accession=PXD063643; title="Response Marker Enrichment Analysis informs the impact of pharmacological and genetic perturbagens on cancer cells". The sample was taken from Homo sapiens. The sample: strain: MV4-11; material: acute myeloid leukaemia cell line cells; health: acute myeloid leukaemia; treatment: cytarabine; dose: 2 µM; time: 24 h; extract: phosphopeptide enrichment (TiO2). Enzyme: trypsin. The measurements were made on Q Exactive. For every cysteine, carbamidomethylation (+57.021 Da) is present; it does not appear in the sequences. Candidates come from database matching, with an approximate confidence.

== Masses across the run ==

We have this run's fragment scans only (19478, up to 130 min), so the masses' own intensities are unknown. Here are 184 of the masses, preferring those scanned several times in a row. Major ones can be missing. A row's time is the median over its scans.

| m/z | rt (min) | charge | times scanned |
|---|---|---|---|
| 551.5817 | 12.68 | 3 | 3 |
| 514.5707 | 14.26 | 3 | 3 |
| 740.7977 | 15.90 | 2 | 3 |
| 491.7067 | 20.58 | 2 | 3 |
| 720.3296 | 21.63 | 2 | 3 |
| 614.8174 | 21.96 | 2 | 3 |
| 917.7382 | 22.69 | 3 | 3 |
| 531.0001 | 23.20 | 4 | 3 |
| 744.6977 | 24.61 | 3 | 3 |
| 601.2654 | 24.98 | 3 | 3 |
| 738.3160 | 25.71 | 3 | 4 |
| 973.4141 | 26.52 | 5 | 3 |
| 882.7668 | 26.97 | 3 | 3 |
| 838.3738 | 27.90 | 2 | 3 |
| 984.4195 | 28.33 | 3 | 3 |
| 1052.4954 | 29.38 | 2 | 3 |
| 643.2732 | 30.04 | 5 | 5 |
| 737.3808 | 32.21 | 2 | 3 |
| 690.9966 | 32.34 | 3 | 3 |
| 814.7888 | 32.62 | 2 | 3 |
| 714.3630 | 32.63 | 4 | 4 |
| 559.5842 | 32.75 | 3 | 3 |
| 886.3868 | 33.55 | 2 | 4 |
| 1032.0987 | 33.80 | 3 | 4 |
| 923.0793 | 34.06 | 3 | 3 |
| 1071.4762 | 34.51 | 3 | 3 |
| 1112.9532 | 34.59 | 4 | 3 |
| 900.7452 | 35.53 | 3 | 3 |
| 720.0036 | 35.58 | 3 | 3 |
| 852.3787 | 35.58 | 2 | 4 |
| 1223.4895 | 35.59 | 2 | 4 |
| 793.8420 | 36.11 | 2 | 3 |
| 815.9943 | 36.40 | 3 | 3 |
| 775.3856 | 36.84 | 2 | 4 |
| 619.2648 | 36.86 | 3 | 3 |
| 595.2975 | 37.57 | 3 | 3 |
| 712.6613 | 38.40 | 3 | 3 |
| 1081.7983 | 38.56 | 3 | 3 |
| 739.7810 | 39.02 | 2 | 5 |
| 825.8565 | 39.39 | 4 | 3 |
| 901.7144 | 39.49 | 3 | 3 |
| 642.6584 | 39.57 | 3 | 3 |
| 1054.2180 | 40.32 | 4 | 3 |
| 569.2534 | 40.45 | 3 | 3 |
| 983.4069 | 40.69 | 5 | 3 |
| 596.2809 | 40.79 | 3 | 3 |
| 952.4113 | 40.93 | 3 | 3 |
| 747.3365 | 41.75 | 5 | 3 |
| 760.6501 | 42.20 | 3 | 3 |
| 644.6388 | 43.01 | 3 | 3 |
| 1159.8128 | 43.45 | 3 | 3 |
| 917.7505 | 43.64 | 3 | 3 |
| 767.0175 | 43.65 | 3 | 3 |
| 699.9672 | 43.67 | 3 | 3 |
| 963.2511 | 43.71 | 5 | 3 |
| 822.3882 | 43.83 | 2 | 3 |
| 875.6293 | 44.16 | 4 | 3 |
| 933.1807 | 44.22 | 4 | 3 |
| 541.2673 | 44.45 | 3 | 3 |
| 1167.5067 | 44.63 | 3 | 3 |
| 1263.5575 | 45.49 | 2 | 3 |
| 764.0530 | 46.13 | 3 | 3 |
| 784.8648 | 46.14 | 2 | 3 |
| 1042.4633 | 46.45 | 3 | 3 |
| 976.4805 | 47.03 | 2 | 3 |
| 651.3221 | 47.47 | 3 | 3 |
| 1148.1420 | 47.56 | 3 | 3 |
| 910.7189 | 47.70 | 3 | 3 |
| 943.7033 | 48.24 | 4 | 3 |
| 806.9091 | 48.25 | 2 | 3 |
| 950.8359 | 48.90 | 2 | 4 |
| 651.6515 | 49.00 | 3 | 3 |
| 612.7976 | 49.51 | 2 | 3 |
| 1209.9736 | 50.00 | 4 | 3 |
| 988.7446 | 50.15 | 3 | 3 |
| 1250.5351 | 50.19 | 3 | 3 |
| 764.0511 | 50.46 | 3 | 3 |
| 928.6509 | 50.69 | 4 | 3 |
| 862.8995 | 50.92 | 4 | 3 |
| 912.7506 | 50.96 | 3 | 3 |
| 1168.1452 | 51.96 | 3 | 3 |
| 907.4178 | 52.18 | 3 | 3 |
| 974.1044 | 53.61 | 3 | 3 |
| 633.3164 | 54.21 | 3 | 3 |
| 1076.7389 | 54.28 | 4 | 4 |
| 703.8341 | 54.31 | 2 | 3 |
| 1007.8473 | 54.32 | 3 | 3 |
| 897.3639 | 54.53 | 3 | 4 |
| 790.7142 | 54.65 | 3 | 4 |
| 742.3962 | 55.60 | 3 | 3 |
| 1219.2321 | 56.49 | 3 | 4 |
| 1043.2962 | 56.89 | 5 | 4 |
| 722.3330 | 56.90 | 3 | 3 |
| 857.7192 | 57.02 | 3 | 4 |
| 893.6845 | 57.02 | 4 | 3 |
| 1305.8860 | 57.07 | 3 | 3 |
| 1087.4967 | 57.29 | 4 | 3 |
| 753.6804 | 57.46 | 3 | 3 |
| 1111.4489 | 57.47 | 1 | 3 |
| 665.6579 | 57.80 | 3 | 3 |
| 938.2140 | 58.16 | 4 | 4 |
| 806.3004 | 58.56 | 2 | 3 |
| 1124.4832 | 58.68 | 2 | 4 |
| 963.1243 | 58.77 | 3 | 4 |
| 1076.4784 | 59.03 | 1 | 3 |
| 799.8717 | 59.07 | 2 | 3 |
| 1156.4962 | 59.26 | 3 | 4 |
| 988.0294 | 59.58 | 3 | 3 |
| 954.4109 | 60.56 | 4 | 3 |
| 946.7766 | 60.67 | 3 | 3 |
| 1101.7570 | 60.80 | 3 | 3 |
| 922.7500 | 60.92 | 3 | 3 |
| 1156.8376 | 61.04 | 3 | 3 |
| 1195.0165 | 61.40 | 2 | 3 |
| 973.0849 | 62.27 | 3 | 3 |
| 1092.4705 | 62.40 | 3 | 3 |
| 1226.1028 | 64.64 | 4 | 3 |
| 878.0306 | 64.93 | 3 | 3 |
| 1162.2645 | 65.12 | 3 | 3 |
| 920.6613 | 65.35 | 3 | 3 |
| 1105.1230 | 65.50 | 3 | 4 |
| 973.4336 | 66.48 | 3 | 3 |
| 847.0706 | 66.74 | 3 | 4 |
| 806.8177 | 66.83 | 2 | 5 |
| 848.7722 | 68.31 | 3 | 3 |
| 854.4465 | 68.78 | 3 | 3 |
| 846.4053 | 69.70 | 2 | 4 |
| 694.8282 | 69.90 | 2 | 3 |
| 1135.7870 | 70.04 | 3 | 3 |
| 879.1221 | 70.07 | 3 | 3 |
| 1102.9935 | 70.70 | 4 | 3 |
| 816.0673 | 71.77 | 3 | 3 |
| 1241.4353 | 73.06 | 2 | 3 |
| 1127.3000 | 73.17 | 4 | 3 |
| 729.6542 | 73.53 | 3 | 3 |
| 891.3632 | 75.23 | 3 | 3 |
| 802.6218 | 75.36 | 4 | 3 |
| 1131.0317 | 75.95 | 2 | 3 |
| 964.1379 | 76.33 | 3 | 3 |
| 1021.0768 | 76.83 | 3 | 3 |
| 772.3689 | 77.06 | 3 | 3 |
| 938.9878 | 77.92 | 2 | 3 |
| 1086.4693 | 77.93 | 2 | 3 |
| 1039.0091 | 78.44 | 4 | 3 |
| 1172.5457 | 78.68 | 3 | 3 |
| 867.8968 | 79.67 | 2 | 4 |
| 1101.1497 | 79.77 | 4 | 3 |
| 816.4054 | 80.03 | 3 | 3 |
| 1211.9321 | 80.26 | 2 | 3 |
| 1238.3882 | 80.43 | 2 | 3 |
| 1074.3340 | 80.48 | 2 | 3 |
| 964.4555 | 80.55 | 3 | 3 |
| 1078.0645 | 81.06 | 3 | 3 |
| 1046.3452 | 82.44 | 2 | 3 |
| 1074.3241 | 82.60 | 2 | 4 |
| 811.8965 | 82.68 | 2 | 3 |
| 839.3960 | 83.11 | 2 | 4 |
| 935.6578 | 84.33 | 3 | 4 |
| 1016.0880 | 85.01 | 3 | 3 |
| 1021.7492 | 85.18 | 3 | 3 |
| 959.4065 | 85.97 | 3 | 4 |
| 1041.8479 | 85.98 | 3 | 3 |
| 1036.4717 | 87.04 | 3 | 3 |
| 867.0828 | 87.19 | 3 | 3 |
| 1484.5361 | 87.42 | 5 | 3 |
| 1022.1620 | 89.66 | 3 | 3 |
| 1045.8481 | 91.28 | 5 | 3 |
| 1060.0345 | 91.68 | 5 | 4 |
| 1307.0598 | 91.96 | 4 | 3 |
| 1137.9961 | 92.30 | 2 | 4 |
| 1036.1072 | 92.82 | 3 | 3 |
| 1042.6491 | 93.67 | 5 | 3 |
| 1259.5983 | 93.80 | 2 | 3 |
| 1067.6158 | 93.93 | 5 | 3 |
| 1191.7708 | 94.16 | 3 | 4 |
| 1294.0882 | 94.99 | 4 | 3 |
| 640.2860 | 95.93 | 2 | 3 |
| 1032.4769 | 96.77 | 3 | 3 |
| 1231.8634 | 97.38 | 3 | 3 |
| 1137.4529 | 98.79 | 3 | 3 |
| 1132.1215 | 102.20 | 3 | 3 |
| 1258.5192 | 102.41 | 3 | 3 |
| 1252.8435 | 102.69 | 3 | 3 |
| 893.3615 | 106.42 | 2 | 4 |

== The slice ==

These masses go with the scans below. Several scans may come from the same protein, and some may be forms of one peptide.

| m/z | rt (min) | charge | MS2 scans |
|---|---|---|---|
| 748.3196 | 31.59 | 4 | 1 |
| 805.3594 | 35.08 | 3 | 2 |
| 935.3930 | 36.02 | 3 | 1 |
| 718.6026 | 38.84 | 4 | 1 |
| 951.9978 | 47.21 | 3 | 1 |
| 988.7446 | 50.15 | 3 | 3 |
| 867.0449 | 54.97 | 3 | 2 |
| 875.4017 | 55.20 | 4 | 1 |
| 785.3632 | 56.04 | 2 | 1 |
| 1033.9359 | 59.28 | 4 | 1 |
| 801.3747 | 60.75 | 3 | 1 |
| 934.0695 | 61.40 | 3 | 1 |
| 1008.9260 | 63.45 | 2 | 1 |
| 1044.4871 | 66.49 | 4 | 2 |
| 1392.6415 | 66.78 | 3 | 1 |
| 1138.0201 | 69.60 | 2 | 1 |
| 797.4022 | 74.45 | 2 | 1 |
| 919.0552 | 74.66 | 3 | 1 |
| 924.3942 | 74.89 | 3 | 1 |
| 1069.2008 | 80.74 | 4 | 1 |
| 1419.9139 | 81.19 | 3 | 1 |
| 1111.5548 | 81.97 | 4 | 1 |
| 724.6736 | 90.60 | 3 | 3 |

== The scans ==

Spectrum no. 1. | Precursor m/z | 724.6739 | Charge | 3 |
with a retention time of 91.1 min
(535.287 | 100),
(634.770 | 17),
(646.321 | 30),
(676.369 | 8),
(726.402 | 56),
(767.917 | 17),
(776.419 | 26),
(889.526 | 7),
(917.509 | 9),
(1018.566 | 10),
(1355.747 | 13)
What it could be:
1) [Acetyl]-AAASVT[Phospho]PPGS[Phospho]LELLQPGFSK (60%)
2) [Acetyl]-AAAS[Phospho]VTPPGS[Phospho]LELLQPGFSK (20%)
3) [Acetyl]-AAAS[Phospho]VT[Phospho]PPGSLELLQPGFSK (10%)
Protein: TNF receptor-associated factor 2 (TRAF2, Q12933)
Interpreted peaks (best match): 535.287 is y(5), 646.321 is y(6)-NH3, 726.402 is y(14)-H3PO4²⁺, 776.419 is y(7), 889.526 is y(8), 1018.566 is y(9)

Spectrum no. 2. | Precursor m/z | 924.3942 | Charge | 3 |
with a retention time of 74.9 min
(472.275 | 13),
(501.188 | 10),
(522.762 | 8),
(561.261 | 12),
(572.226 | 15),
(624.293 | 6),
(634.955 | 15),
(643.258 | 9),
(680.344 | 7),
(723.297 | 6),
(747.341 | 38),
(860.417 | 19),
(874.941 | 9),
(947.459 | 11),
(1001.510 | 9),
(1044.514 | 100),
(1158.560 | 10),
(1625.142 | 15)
What it could be:
1) TEDVM[Oxidation]FISDNES[Phospho]FNPSLWEEQR selected as M+2 (30%)
2) T[Phospho]EDVM[Oxidation]FISDNESFNPSLWEEQR selected as M+2 (30%)
3) TEDVM[Oxidation]FIS[Phospho]DNESFNPSLWEEQR selected as M+2 (25%)
Protein: Erbin (ERBIN, Q96RT1)
Interpreted peaks (best match): 522.762 is y(8)²⁺, 561.261 is y(4), 747.341 is y(5), 860.417 is y(6), 947.459 is y(7), 1044.514 is y(8), 1158.560 is y(9)

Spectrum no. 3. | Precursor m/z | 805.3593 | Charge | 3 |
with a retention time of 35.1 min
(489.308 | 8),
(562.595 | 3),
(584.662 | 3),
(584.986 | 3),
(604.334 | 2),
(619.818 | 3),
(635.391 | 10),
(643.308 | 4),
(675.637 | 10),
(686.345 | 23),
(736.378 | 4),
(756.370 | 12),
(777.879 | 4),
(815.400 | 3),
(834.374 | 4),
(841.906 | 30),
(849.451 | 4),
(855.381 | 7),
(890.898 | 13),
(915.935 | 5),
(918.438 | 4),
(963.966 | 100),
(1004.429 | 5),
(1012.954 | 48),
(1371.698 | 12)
What it could be:
1) TGSGSPFAGNS[Phospho]PAREGEQDAASLK (90%)
Protein: Zinc finger CCCH domain-containing protein 4 (ZC3H4, Q9UPT8)
Interpreted peaks: 489.308 is y(5), 604.334 is y(6), 686.345 is y(13)²⁺, 777.879 is y(15)-H3PO4²⁺, 841.906 is y(17)-H3PO4²⁺, 855.381 is y(16)²⁺, 890.898 is y(17)²⁺, 918.438 is y(9), 963.966 is y(19)-H3PO4²⁺, 1004.429 is y(19)-NH3²⁺, 1012.954 is y(19)²⁺, 1371.698 is y(13)

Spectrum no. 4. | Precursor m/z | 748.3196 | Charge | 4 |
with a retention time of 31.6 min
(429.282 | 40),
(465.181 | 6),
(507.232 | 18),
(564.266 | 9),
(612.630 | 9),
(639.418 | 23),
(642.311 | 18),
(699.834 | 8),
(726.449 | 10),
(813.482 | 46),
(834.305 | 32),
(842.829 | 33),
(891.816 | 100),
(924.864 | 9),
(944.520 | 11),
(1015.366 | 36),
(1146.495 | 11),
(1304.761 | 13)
What it could be:
1) GRLDSS[Phospho]EMDHSENEDYTMSSPLPGKK (30%)
2) GRLDS[Phospho]SEMDHSENEDYTMSSPLPGKK (30%)
3) GRLDSSEMDHS[Phospho]ENEDYTMSSPLPGKK (30%)
Protein: Sister chromatid cohesion protein PDS5 homolog B (PDS5B, Q9NTI5)
Interpreted peaks (best match): 429.282 is y(4), 639.418 is y(6), 726.449 is y(7), 813.482 is y(8), 834.305 is b(14)²⁺, 842.829 is b(15)-H3PO4²⁺, 891.816 is b(15)²⁺, 944.520 is y(9), 1015.366 is b(17)-NH3²⁺

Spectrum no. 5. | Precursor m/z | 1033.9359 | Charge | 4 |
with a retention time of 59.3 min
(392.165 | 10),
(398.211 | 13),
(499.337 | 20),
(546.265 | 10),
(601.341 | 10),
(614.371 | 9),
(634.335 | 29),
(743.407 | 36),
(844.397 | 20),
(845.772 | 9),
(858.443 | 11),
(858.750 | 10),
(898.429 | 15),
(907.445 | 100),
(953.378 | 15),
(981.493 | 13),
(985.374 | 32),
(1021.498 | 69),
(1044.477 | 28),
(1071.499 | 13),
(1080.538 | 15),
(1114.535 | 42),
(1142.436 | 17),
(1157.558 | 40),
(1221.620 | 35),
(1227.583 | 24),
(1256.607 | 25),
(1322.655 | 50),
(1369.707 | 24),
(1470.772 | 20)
What it could be:
1) IFDEVM[Oxidation]GCFSDS[Phospho]PPQS[Phospho]PTFPEAGHTSLYDEDKVPR selected as M+1 (50%)
2) IFDEVM[Oxidation]GCFSDS[Phospho]PPQSPT[Phospho]FPEAGHTSLYDEDKVPR selected as M+1 (15%)
3) IFDEVM[Oxidation]GCFS[Phospho]DSPPQS[Phospho]PTFPEAGHTSLYDEDKVPR selected as M+1 (10%)
Protein: Acetyl-CoA carboxylase 1 (ACACA, Q13085), if the peptide is right
Interpreted peaks (best match): 499.337 is y(4), 614.371 is y(5), 743.407 is y(6), 858.443 is y(7), 898.429 is y(16)-H2O²⁺, 907.445 is y(16)²⁺, 1021.498 is y(8), 1071.499 is y(19)-NH3²⁺, 1114.535 is y(20)-H3PO4²⁺, 1221.620 is y(10), 1322.655 is y(11)

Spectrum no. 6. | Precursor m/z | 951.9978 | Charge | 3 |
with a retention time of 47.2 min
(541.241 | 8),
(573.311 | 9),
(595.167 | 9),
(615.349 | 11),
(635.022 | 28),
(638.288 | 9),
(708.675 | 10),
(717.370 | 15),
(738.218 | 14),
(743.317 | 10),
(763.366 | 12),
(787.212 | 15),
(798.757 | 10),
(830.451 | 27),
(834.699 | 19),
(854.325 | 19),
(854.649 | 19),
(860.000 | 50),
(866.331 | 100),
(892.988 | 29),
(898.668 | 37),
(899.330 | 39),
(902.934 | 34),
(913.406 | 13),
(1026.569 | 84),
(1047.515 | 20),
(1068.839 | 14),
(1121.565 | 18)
What it could be: unassigned

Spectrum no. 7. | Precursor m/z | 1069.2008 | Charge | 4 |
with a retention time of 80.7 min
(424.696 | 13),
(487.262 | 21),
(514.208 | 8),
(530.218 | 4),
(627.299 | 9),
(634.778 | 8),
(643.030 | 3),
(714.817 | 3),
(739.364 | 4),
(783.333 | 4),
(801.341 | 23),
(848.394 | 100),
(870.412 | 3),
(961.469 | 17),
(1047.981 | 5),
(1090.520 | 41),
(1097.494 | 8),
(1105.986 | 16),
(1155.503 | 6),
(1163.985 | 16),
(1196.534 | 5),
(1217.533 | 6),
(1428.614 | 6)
What it could be:
1) DPSVDITQDLVDES[Phospho]EEERFDDM[Oxidation]SS[Phospho]PGLELPSCELSR selected as M+1 (20%)
2) DPSVDIT[Phospho]QDLVDESEEERFDDM[Oxidation]SS[Phospho]PGLELPSCELSR selected as M+1 (15%)
3) DPSVDITQDLVDESEEERFDDM[Oxidation]S[Phospho]S[Phospho]PGLELPSCELSR selected as M+1 (10%)
4) DPSVDITQDLVDES[Phospho]EEERFDDM[Oxidation]S[Phospho]SPGLELPSCELSR selected as M+1 (5%)
Protein: Serine/threonine-protein phosphatase 4 regulatory subunit 3A (PPP4R3A, Q6IN85), if the peptide is right
Interpreted peaks (best match): 424.696 is y(7)²⁺, 514.208 is b(5), 627.299 is b(6), 848.394 is y(7), 961.469 is y(8), 1090.520 is y(9), 1097.494 is y(19)-H3PO4²⁺

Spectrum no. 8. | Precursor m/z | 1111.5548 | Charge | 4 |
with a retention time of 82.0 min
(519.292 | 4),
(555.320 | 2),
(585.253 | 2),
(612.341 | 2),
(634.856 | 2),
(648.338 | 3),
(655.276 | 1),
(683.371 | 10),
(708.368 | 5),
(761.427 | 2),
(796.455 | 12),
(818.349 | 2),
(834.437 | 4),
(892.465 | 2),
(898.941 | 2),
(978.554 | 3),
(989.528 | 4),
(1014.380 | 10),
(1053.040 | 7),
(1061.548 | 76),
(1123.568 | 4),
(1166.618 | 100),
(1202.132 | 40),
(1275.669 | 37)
What it could be:
1) LAGLEQAILS[Phospho]PGQNSGNYFAPIPLEDHAENKVDILEMLQK (70%)
2) LAGLEQAILSPGQNS[Phospho]GNYFAPIPLEDHAENKVDILEMLQK (15%)
Protein: Eukaryotic translation initiation factor 4E transporter (EIF4ENIF1, Q9NRA8)
Interpreted peaks (best match): 519.292 is y(4), 612.341 is b(6), 648.338 is y(5), 683.371 is b(7), 761.427 is y(6), 796.455 is b(8), 834.437 is y(14)²⁺, 978.554 is b(10)-H3PO4, 989.528 is y(8), 1053.040 is y(18)-NH3²⁺, 1061.548 is y(18)²⁺, 1166.618 is y(20)²⁺, 1202.132 is y(21)²⁺, 1275.669 is y(22)²⁺

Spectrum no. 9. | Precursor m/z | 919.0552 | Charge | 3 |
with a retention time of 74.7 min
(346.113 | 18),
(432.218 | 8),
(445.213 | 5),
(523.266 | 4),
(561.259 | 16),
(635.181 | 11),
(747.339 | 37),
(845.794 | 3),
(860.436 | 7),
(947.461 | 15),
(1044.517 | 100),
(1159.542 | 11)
What it could be:
1) TEDVMFISDNES[Phospho]FNPSLWEEQR selected as M+2 (40%)
2) TEDVMFIS[Phospho]DNESFNPSLWEEQR selected as M+2 (25%)
3) T[Phospho]EDVMFISDNESFNPSLWEEQR selected as M+2 (20%)
4) T[Phospho]EDVMFISDNESFN[Deamidated]PSLWEEQR selected as M+1 (5%)
Protein: Erbin (ERBIN, Q96RT1)
Interpreted peaks (best match): 432.218 is y(3), 561.259 is y(4), 747.339 is y(5), 860.436 is y(6), 947.461 is y(7), 1044.517 is y(8)

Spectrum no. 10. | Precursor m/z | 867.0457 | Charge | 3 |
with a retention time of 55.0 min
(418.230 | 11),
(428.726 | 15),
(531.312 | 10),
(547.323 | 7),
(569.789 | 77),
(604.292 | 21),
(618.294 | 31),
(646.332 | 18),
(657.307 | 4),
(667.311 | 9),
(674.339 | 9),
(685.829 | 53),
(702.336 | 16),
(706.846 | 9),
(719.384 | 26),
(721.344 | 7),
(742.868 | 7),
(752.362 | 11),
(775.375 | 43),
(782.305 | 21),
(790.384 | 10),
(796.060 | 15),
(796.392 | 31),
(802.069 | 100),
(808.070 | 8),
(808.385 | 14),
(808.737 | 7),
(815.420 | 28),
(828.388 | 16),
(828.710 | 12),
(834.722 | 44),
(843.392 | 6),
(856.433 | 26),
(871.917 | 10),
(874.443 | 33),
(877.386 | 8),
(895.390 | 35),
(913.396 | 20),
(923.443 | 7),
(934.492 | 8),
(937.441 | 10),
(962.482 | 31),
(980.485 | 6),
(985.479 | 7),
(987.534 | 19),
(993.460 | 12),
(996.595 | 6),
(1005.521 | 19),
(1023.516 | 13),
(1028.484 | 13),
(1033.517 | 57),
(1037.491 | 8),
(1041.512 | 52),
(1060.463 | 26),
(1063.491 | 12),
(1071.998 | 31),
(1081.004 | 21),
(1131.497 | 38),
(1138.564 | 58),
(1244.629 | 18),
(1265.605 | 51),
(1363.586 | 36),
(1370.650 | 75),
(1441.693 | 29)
What it could be:
1) RQS[Phospho]FGGSLFAYS[Phospho]PGGAHGMLSSPK (90%)
2) RQSFGGS[Phospho]LFAYS[Phospho]PGGAHGMLSSPK (10%)
Protein: AT-rich interactive domain-containing protein 3A (ARID3A, Q99856)
Interpreted peaks (best match): 418.230 is y(4), 428.726 is y(8)²⁺, 531.312 is y(5), 569.789 is y(12)²⁺, 604.292 is y(13)-H3PO4²⁺, 685.829 is y(14)-H3PO4²⁺, 702.336 is b(7)-H3PO4, 719.384 is y(7), 721.344 is y(15)-H3PO4²⁺, 782.305 is b(7)-H2O, 815.420 is b(8)-H3PO4, 856.433 is y(8), 895.390 is b(8)-H2O, 913.396 is b(8), 923.443 is y(19)-H3PO4²⁺, 962.482 is b(9)-H3PO4, 1023.516 is y(11)-H2O, 1033.517 is b(10)-H3PO4, 1041.512 is y(11), 1060.463 is b(9), 1131.497 is b(10), 1138.564 is y(12), 1363.586 is b(12)-H3PO4, 1370.650 is y(14)-H3PO4, 1441.693 is y(15)-H3PO4

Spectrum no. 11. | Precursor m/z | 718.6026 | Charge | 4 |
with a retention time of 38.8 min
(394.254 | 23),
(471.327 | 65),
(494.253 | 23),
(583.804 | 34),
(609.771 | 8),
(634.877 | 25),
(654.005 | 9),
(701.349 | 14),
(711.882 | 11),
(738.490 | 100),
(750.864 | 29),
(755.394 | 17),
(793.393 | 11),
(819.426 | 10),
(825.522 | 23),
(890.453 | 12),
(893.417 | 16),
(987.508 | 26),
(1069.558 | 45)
What it could be:
1) KPPAPPS[Phospho]PVQSQS[Phospho]PSTNWSPAVPVKK (30%)
2) KPPAPPS[Phospho]PVQSQSPS[Phospho]TNWSPAVPVKK (5%)
Protein: Serine/arginine repetitive matrix protein 1 (SRRM1, Q8IYB3), if the peptide is right
Interpreted peaks (best match): 471.327 is y(4), 738.490 is y(7), 825.522 is y(8)

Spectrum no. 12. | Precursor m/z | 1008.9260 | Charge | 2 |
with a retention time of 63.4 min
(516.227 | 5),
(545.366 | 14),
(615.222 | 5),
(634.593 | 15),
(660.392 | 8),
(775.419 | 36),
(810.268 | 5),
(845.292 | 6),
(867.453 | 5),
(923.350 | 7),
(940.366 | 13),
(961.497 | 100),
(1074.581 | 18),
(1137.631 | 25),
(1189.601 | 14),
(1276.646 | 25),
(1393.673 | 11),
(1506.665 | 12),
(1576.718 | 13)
What it could be:
1) GTGQS[Phospho]DDSDIWDDTALIK (65%)
2) GT[Phospho]GQSDDSDIWDDTALIK (25%)
Protein: Survival motor neuron protein (SMN1, Q16637)
Interpreted peaks (best match): 545.366 is y(5), 660.392 is y(6), 775.419 is y(7), 845.292 is b(9)-H3PO4, 961.497 is y(8), 1074.581 is y(9), 1189.601 is y(10), 1276.646 is y(11)

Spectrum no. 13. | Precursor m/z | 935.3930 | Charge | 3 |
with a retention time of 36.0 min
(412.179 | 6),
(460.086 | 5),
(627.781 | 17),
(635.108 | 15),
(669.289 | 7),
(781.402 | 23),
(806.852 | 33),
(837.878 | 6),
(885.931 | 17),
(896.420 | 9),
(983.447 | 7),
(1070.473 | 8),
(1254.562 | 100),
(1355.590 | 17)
What it could be:
1) CNT[Phospho]AAPM[Oxidation]WLNGTHPSSDEGIVS[Phospho]RK (20%)
2) CNT[Phospho]AAPM[Oxidation]WLNGTHPSS[Phospho]DEGIVSRK (10%)
3) CNT[Phospho]AAPM[Oxidation]WLNGTHPS[Phospho]SDEGIVSRK (10%)
4) CNTAAPM[Oxidation]WLNGT[Phospho]HPSSDEGIVS[Phospho]RK (5%)
Protein: Uromodulin (UMOD, P07911), if the peptide is right
Interpreted peaks (best match): 627.781 is y(11)²⁺, 983.447 is y(8), 1070.473 is y(9), 1254.562 is y(11)

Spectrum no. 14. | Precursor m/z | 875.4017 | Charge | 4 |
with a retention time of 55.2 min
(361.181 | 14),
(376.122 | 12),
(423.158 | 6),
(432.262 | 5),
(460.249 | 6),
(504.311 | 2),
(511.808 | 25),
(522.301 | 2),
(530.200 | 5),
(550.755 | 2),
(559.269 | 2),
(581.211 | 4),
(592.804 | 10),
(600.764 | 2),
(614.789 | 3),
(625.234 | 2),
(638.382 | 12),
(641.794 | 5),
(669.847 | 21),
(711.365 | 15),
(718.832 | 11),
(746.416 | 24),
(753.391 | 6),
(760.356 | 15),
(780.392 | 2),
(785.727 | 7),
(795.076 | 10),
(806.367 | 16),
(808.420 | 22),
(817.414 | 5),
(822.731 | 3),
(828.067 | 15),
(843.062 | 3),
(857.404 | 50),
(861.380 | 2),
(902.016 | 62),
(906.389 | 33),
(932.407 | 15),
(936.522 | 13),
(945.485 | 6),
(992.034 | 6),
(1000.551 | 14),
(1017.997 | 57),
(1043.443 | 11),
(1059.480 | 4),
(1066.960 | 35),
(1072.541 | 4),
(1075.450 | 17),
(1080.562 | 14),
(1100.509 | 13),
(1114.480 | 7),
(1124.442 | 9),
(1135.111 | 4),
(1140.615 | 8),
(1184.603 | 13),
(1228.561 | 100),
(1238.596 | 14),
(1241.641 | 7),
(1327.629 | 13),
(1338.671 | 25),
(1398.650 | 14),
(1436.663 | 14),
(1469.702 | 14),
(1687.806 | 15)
What it could be:
1) AFAAVPTSHPPEDAPAQPPT[Phospho]PGPAAS[Phospho]PEQLSFR (85%)
Protein: Protein scribble homolog (SCRIB, Q14160)
Interpreted peaks: 361.181 is b(4), 376.122 is int(PPT[Phospho]), 432.262 is a(5), 460.249 is b(5), 522.301 is y(4), 530.200 is int(PPT[Phospho]PG), 592.804 is y(11)-H3PO4²⁺, 641.794 is y(11)²⁺, 669.847 is y(13)-H3PO4²⁺, 718.832 is y(13)²⁺, 760.356 is y(14)-H3PO4²⁺, 780.392 is b(16)²⁺, 857.404 is y(16)-H3PO4²⁺, 906.389 is y(16)²⁺, 945.485 is y(8)-H3PO4, 1043.443 is y(8), 1100.509 is b(22)-NH3²⁺, 1114.480 is y(9), 1184.603 is y(11)-H3PO4, 1228.561 is b(25)²⁺, 1241.641 is y(12)-H3PO4, 1338.671 is y(13)-H3PO4, 1436.663 is y(13), 1687.806 is b(17)

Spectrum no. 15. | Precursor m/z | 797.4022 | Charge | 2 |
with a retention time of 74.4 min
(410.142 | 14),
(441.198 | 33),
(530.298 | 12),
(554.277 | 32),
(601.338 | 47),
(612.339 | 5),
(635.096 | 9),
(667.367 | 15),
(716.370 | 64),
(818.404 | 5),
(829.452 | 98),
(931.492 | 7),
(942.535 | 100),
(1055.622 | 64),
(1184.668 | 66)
What it could be:
1) S[Phospho]LEELLLDANQLR (90%)
Protein: Protein scribble homolog (SCRIB, Q14160) (or a close relative)
Interpreted peaks: 441.198 is b(4)-H3PO4, 530.298 is y(4), 554.277 is b(5)-H3PO4, 601.338 is y(5), 667.367 is b(6)-H3PO4, 716.370 is y(6), 829.452 is y(7), 942.535 is y(8), 1055.622 is y(9), 1184.668 is y(10)

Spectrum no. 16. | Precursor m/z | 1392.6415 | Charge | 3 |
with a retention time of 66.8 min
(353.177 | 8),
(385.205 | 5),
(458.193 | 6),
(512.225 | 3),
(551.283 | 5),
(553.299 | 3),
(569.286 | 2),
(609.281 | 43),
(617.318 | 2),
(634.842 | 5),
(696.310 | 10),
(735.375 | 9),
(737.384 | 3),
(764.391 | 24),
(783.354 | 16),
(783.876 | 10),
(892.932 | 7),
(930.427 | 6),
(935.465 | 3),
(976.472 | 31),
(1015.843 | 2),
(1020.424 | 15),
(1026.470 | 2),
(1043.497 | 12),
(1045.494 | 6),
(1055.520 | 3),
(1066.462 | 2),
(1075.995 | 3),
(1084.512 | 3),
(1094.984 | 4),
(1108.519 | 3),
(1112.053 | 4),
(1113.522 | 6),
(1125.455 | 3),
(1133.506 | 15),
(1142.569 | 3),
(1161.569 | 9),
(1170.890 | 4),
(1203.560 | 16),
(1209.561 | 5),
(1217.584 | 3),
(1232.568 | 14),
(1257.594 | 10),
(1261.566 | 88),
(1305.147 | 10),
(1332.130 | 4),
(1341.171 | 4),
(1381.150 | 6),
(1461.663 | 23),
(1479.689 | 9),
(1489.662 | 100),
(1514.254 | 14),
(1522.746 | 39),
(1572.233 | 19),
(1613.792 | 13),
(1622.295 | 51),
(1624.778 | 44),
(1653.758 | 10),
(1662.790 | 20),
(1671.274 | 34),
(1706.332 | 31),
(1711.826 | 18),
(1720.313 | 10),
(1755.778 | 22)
What it could be:
1) LAEAPSPAPTPSPT[Phospho]PVEDLGPQTSTSPGRLS[Phospho]PDFAEELR selected as M+1 (40%)
2) LAEAPSPAPTPSPTPVEDLGPQ[Deamidated]T[Phospho]STSPGRLS[Phospho]PDFAEELR (35%)
Protein: a variant or close relative of Protein scribble homolog (SCRIB, Q14160), if the peptide is right
Interpreted peaks (best match): 385.205 is b(4), 551.283 is b(6)-H2O, 569.286 is b(6), 617.318 is y(5), 737.384 is b(8), 764.391 is y(6), 783.876 is y(13)²⁺, 935.465 is b(10), 976.472 is y(8), 1045.494 is y(9)-H3PO4, 1075.995 is y(19)-NH3²⁺, 1084.512 is y(19)²⁺, 1125.455 is y(9)-H2O, 1332.130 is y(24)-H2O²⁺, 1381.150 is y(25)-NH3²⁺, 1479.689 is y(27)-H3PO4²⁺, 1572.233 is y(28)²⁺, 1622.295 is y(30)-H3PO4²⁺, 1653.758 is y(14), 1671.274 is y(30)²⁺, 1706.332 is y(32)-H3PO4²⁺

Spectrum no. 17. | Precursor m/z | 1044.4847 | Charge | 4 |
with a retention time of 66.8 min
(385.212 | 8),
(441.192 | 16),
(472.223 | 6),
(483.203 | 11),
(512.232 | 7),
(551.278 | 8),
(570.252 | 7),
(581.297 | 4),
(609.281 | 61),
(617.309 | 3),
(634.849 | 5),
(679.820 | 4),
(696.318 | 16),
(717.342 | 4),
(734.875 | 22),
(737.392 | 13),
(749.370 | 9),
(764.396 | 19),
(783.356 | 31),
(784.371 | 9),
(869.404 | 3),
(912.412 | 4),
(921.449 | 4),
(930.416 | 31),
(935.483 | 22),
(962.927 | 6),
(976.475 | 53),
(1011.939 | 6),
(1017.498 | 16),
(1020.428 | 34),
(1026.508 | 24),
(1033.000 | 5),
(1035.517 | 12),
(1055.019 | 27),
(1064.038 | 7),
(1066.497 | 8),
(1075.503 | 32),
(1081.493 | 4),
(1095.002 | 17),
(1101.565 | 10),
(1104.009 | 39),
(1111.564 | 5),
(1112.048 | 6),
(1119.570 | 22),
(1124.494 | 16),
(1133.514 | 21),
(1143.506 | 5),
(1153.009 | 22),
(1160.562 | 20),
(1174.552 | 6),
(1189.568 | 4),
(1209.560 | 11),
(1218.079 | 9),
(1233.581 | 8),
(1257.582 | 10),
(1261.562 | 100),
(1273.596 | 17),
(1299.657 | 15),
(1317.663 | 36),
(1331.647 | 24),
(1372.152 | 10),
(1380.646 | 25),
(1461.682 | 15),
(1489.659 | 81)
What it could be:
1) LAEAPSPAPTPSPTPVEDLGPQTSTS[Phospho]PGRLS[Phospho]PDFAEELR (50%)
2) LAEAPSPAPTPSPTPVEDLGPQTS[Phospho]TSPGRLS[Phospho]PDFAEELR (15%)
3) LAEAPSPAPTPSPTPVEDLGPQTST[Phospho]SPGRLS[Phospho]PDFAEELR (10%)
4) LAEAPSPAPTPSPTPVEDLGPQT[Phospho]STSPGRLS[Phospho]PDFAEELR (5%)
Protein: a variant or close relative of Protein scribble homolog (SCRIB, Q14160)
Interpreted peaks (best match): 385.212 is b(4), 551.278 is b(6)-H2O, 581.297 is int(PTPSPT), 734.875 is y(13)-H3PO4²⁺, 737.392 is b(8), 764.396 is y(6), 912.412 is y(16)-H3PO4²⁺, 935.483 is b(10), 962.927 is y(17)-H3PO4²⁺, 976.475 is y(8), 1011.939 is y(17)²⁺, 1075.503 is y(19)-H3PO4²⁺, 1101.565 is b(12)-H2O, 1104.009 is y(20)-H3PO4²⁺, 1119.570 is b(12), 1124.494 is y(19)²⁺, 1153.009 is y(20)²⁺, 1160.562 is y(21)-H3PO4²⁺, 1209.560 is y(21)²⁺, 1218.079 is y(22)-H3PO4²⁺, 1299.657 is b(14)-H2O, 1317.663 is b(14), 1380.646 is y(25)-H3PO4²⁺

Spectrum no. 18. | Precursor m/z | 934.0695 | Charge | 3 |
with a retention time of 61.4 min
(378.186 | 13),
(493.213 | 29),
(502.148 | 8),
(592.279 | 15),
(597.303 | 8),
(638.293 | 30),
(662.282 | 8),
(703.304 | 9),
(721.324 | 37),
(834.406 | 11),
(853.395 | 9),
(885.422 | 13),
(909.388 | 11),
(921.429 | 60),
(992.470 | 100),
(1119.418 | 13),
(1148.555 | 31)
What it could be:
1) AGGYYLEEDTLS[Phospho]EGSGVASLEVDCAK (35%)
2) AGGYYLEEDTLSEGS[Phospho]GVASLEVDCAK (20%)
3) AGGYYLEEDT[Phospho]LSEGSGVASLEVDCAK (15%)
4) AGGYY[Phospho]LEEDTLSEGSGVASLEVDCAK (5%)
Protein: Rho GTPase-activating protein 30 (ARHGAP30, Q7Z6I6)
Interpreted peaks (best match): 378.186 is y(3), 493.213 is y(4), 592.279 is y(5), 638.293 is y(13)-NH3²⁺, 703.304 is y(6)-H2O, 721.324 is y(6), 834.406 is y(7), 921.429 is y(8), 992.470 is y(9), 1148.555 is y(11)

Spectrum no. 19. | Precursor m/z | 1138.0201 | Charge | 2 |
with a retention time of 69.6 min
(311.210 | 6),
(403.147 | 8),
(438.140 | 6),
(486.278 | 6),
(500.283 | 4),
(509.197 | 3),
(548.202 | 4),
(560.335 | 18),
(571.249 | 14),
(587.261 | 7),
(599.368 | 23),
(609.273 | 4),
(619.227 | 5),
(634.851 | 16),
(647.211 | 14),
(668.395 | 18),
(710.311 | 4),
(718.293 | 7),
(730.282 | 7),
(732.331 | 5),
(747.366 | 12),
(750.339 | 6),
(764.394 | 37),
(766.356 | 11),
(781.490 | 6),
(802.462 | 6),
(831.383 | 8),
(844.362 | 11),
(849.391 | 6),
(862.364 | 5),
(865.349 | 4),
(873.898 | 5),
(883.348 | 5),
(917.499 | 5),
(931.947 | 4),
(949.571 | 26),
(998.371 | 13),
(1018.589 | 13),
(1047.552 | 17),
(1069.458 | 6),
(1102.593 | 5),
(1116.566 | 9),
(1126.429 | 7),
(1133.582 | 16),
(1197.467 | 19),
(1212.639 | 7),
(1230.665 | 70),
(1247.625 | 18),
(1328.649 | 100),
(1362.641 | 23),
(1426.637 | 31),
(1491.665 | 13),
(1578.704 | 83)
What it could be:
1) FIIGS[Phospho]VSEDNSEDEISNLVK (98%)
Protein: Acetyl-CoA carboxylase 1 (ACACA, Q13085)
Interpreted peaks: 500.283 is b(5)-H3PO4, 560.335 is y(5), 766.356 is b(7)-H2O, 802.462 is y(7), 873.898 is y(16)-H3PO4²⁺, 917.499 is y(8), 1133.582 is y(10), 1247.625 is y(11), 1362.641 is y(12), 1491.665 is y(13), 1578.704 is y(14)

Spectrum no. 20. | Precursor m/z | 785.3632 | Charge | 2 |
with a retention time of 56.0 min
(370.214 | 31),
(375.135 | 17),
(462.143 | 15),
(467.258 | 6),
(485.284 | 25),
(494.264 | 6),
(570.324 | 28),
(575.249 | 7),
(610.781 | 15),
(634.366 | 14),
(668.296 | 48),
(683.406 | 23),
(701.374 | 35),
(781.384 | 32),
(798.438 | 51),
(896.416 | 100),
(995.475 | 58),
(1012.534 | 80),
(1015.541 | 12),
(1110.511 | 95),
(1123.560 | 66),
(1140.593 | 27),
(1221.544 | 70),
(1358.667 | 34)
What it could be:
1) ISMQDVDLSLGS[Phospho]PK (95%)
Protein: Neuroblast differentiation-associated protein AHNAK (AHNAK, Q09666)
Interpreted peaks: 370.214 is y(4)-H3PO4, 375.135 is int(MQD), 570.324 is y(6)-H3PO4, 575.249 is b(5), 610.781 is y(11)-H2O²⁺, 668.296 is y(6), 683.406 is y(7)-H3PO4, 781.384 is y(7), 798.438 is y(8)-H3PO4, 896.416 is y(8), 995.475 is y(9), 1012.534 is y(10)-H3PO4, 1110.511 is y(10), 1140.593 is y(11)-H3PO4, 1221.544 is y(11)-NH3, 1358.667 is y(13)-H3PO4

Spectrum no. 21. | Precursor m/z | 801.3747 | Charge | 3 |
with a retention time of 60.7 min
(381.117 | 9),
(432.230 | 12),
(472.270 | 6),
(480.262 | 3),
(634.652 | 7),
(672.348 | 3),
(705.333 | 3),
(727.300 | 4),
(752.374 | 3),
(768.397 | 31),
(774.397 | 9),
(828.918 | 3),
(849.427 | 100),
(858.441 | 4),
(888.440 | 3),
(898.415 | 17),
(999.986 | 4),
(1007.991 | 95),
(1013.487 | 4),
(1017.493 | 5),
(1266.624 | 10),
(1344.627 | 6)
What it could be: no peptide assigned

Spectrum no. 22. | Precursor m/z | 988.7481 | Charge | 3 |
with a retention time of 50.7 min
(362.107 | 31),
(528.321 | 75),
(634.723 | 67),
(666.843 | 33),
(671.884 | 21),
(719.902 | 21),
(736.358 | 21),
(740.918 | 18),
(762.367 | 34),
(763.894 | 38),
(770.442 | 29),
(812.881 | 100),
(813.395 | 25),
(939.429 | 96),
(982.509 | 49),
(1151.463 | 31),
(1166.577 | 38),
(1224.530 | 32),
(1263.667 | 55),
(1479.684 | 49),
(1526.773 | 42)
What it could be:
1) MAESPCS[Phospho]PSGQQPPS[Phospho]PPSPDELPANVK (40%)
2) MAES[Phospho]PCSPSGQQPPS[Phospho]PPSPDELPANVK (35%)
3) MAESPCSPS[Phospho]GQQPPS[Phospho]PPSPDELPANVK (10%)
Protein: Protein scribble homolog (SCRIB, Q14160)
Interpreted peaks (best match): 528.321 is y(5), 666.843 is y(13)-H3PO4²⁺, 763.894 is y(15)-H3PO4²⁺, 770.442 is y(7), 812.881 is y(15)²⁺, 982.509 is y(9), 1224.530 is y(23)-H3PO4²⁺, 1263.667 is y(12), 1526.773 is y(15)-H3PO4

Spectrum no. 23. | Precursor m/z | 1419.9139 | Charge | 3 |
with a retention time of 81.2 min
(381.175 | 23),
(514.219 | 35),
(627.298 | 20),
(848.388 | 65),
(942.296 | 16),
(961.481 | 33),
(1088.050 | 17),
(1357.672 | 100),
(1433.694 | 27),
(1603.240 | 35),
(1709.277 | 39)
What it could be:
1) DPSVDITQDLVDES[Phospho]EEERFDDMSS[Phospho]PGLELPSCELSR selected as M+1 (20%)
2) DPSVDIT[Phospho]QDLVDESEEERFDDMSS[Phospho]PGLELPSCELSR selected as M+1 (15%)
3) DPSVDITQDLVDESEEERFDDMS[Phospho]S[Phospho]PGLELPSCELSR selected as M+1 (10%)
Protein: Serine/threonine-protein phosphatase 4 regulatory subunit 3A (PPP4R3A, Q6IN85), if the peptide is right
Interpreted peaks (best match): 381.175 is b(4)-H2O, 514.219 is b(5), 627.298 is b(6), 848.388 is y(7), 961.481 is y(8), 1357.672 is y(12)

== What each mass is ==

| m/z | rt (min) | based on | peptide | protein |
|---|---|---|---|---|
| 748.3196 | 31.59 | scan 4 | GRLDSS[Phospho]EMDHSENEDYTMSSPLPGKK (site uncertain) | PDS5B |
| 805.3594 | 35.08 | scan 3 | TGSGSPFAGNS[Phospho]PAREGEQDAASLK | ZC3H4 |
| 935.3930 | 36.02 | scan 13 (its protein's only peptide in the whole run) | CNT[Phospho]AAPM[Oxidation]WLNGTHPSSDEGIVS[Phospho]RK (only a guess) | UMOD, if the peptide is right (rests on one peptide) |
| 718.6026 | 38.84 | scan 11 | KPPAPPS[Phospho]PVQSQS[Phospho]PSTNWSPAVPVKK (only a guess) | SRRM1, if the peptide is right |
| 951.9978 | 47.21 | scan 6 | no label | - |
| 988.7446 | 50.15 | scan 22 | MAESPCS[Phospho]PSGQQPPS[Phospho]PPSPDELPANVK (site uncertain) | SCRIB |
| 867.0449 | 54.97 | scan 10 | RQS[Phospho]FGGSLFAYS[Phospho]PGGAHGMLSSPK (site uncertain) | ARID3A |
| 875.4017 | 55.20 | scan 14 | AFAAVPTSHPPEDAPAQPPT[Phospho]PGPAAS[Phospho]PEQLSFR | SCRIB |
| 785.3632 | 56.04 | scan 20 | ISMQDVDLSLGS[Phospho]PK | AHNAK |
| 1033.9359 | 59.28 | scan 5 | IFDEVM[Oxidation]GCFSDS[Phospho]PPQS[Phospho]PTFPEAGHTSLYDEDKVPR selected as M+1 (uncertain) | ACACA, if the peptide is right |
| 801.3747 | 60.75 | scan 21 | no label | - |
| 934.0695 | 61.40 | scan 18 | AGGYYLEEDTLS[Phospho]EGSGVASLEVDCAK (site uncertain) | ARHGAP30 |
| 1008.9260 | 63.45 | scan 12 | GTGQS[Phospho]DDSDIWDDTALIK (site uncertain) | SMN1 |
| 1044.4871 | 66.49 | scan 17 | LAEAPSPAPTPSPTPVEDLGPQTSTS[Phospho]PGRLS[Phospho]PDFAEELR (site uncertain) | a variant or close relative of SCRIB |
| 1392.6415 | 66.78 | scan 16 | LAEAPSPAPTPSPT[Phospho]PVEDLGPQTSTSPGRLS[Phospho]PDFAEELR selected as M+1 (only a guess) | a variant or close relative of SCRIB, if the peptide is right |
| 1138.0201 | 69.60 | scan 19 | FIIGS[Phospho]VSEDNSEDEISNLVK | ACACA |
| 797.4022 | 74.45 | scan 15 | S[Phospho]LEELLLDANQLR | SCRIB (or a close relative) |
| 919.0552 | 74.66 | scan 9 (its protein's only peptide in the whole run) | TEDVMFISDNES[Phospho]FNPSLWEEQR selected as M+2 (modification uncertain) | ERBIN (rests on one peptide) |
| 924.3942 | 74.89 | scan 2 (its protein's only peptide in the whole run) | TEDVM[Oxidation]FISDNES[Phospho]FNPSLWEEQR selected as M+2 (site uncertain) | ERBIN (rests on one peptide) |
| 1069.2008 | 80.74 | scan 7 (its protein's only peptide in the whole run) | DPSVDITQDLVDES[Phospho]EEERFDDM[Oxidation]SS[Phospho]PGLELPSCELSR selected as M+1 (only a guess) | PPP4R3A, if the peptide is right (rests on one peptide) |
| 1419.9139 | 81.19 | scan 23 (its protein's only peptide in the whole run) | DPSVDITQDLVDES[Phospho]EEERFDDMSS[Phospho]PGLELPSCELSR selected as M+1 (only a guess) | PPP4R3A, if the peptide is right (rests on one peptide) |
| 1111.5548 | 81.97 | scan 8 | LAGLEQAILS[Phospho]PGQNSGNYFAPIPLEDHAENKVDILEMLQK (site uncertain) | EIF4ENIF1 |
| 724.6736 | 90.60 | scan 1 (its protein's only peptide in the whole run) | [Acetyl]-AAASVT[Phospho]PPGS[Phospho]LELLQPGFSK (site uncertain) | TRAF2 (rests on one peptide) |

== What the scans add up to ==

- Scans 14, 15, 17 and 22: 4 peptides of Protein scribble homolog (SCRIB, Q14160) or of its close relatives. Scan 16 may belong here too.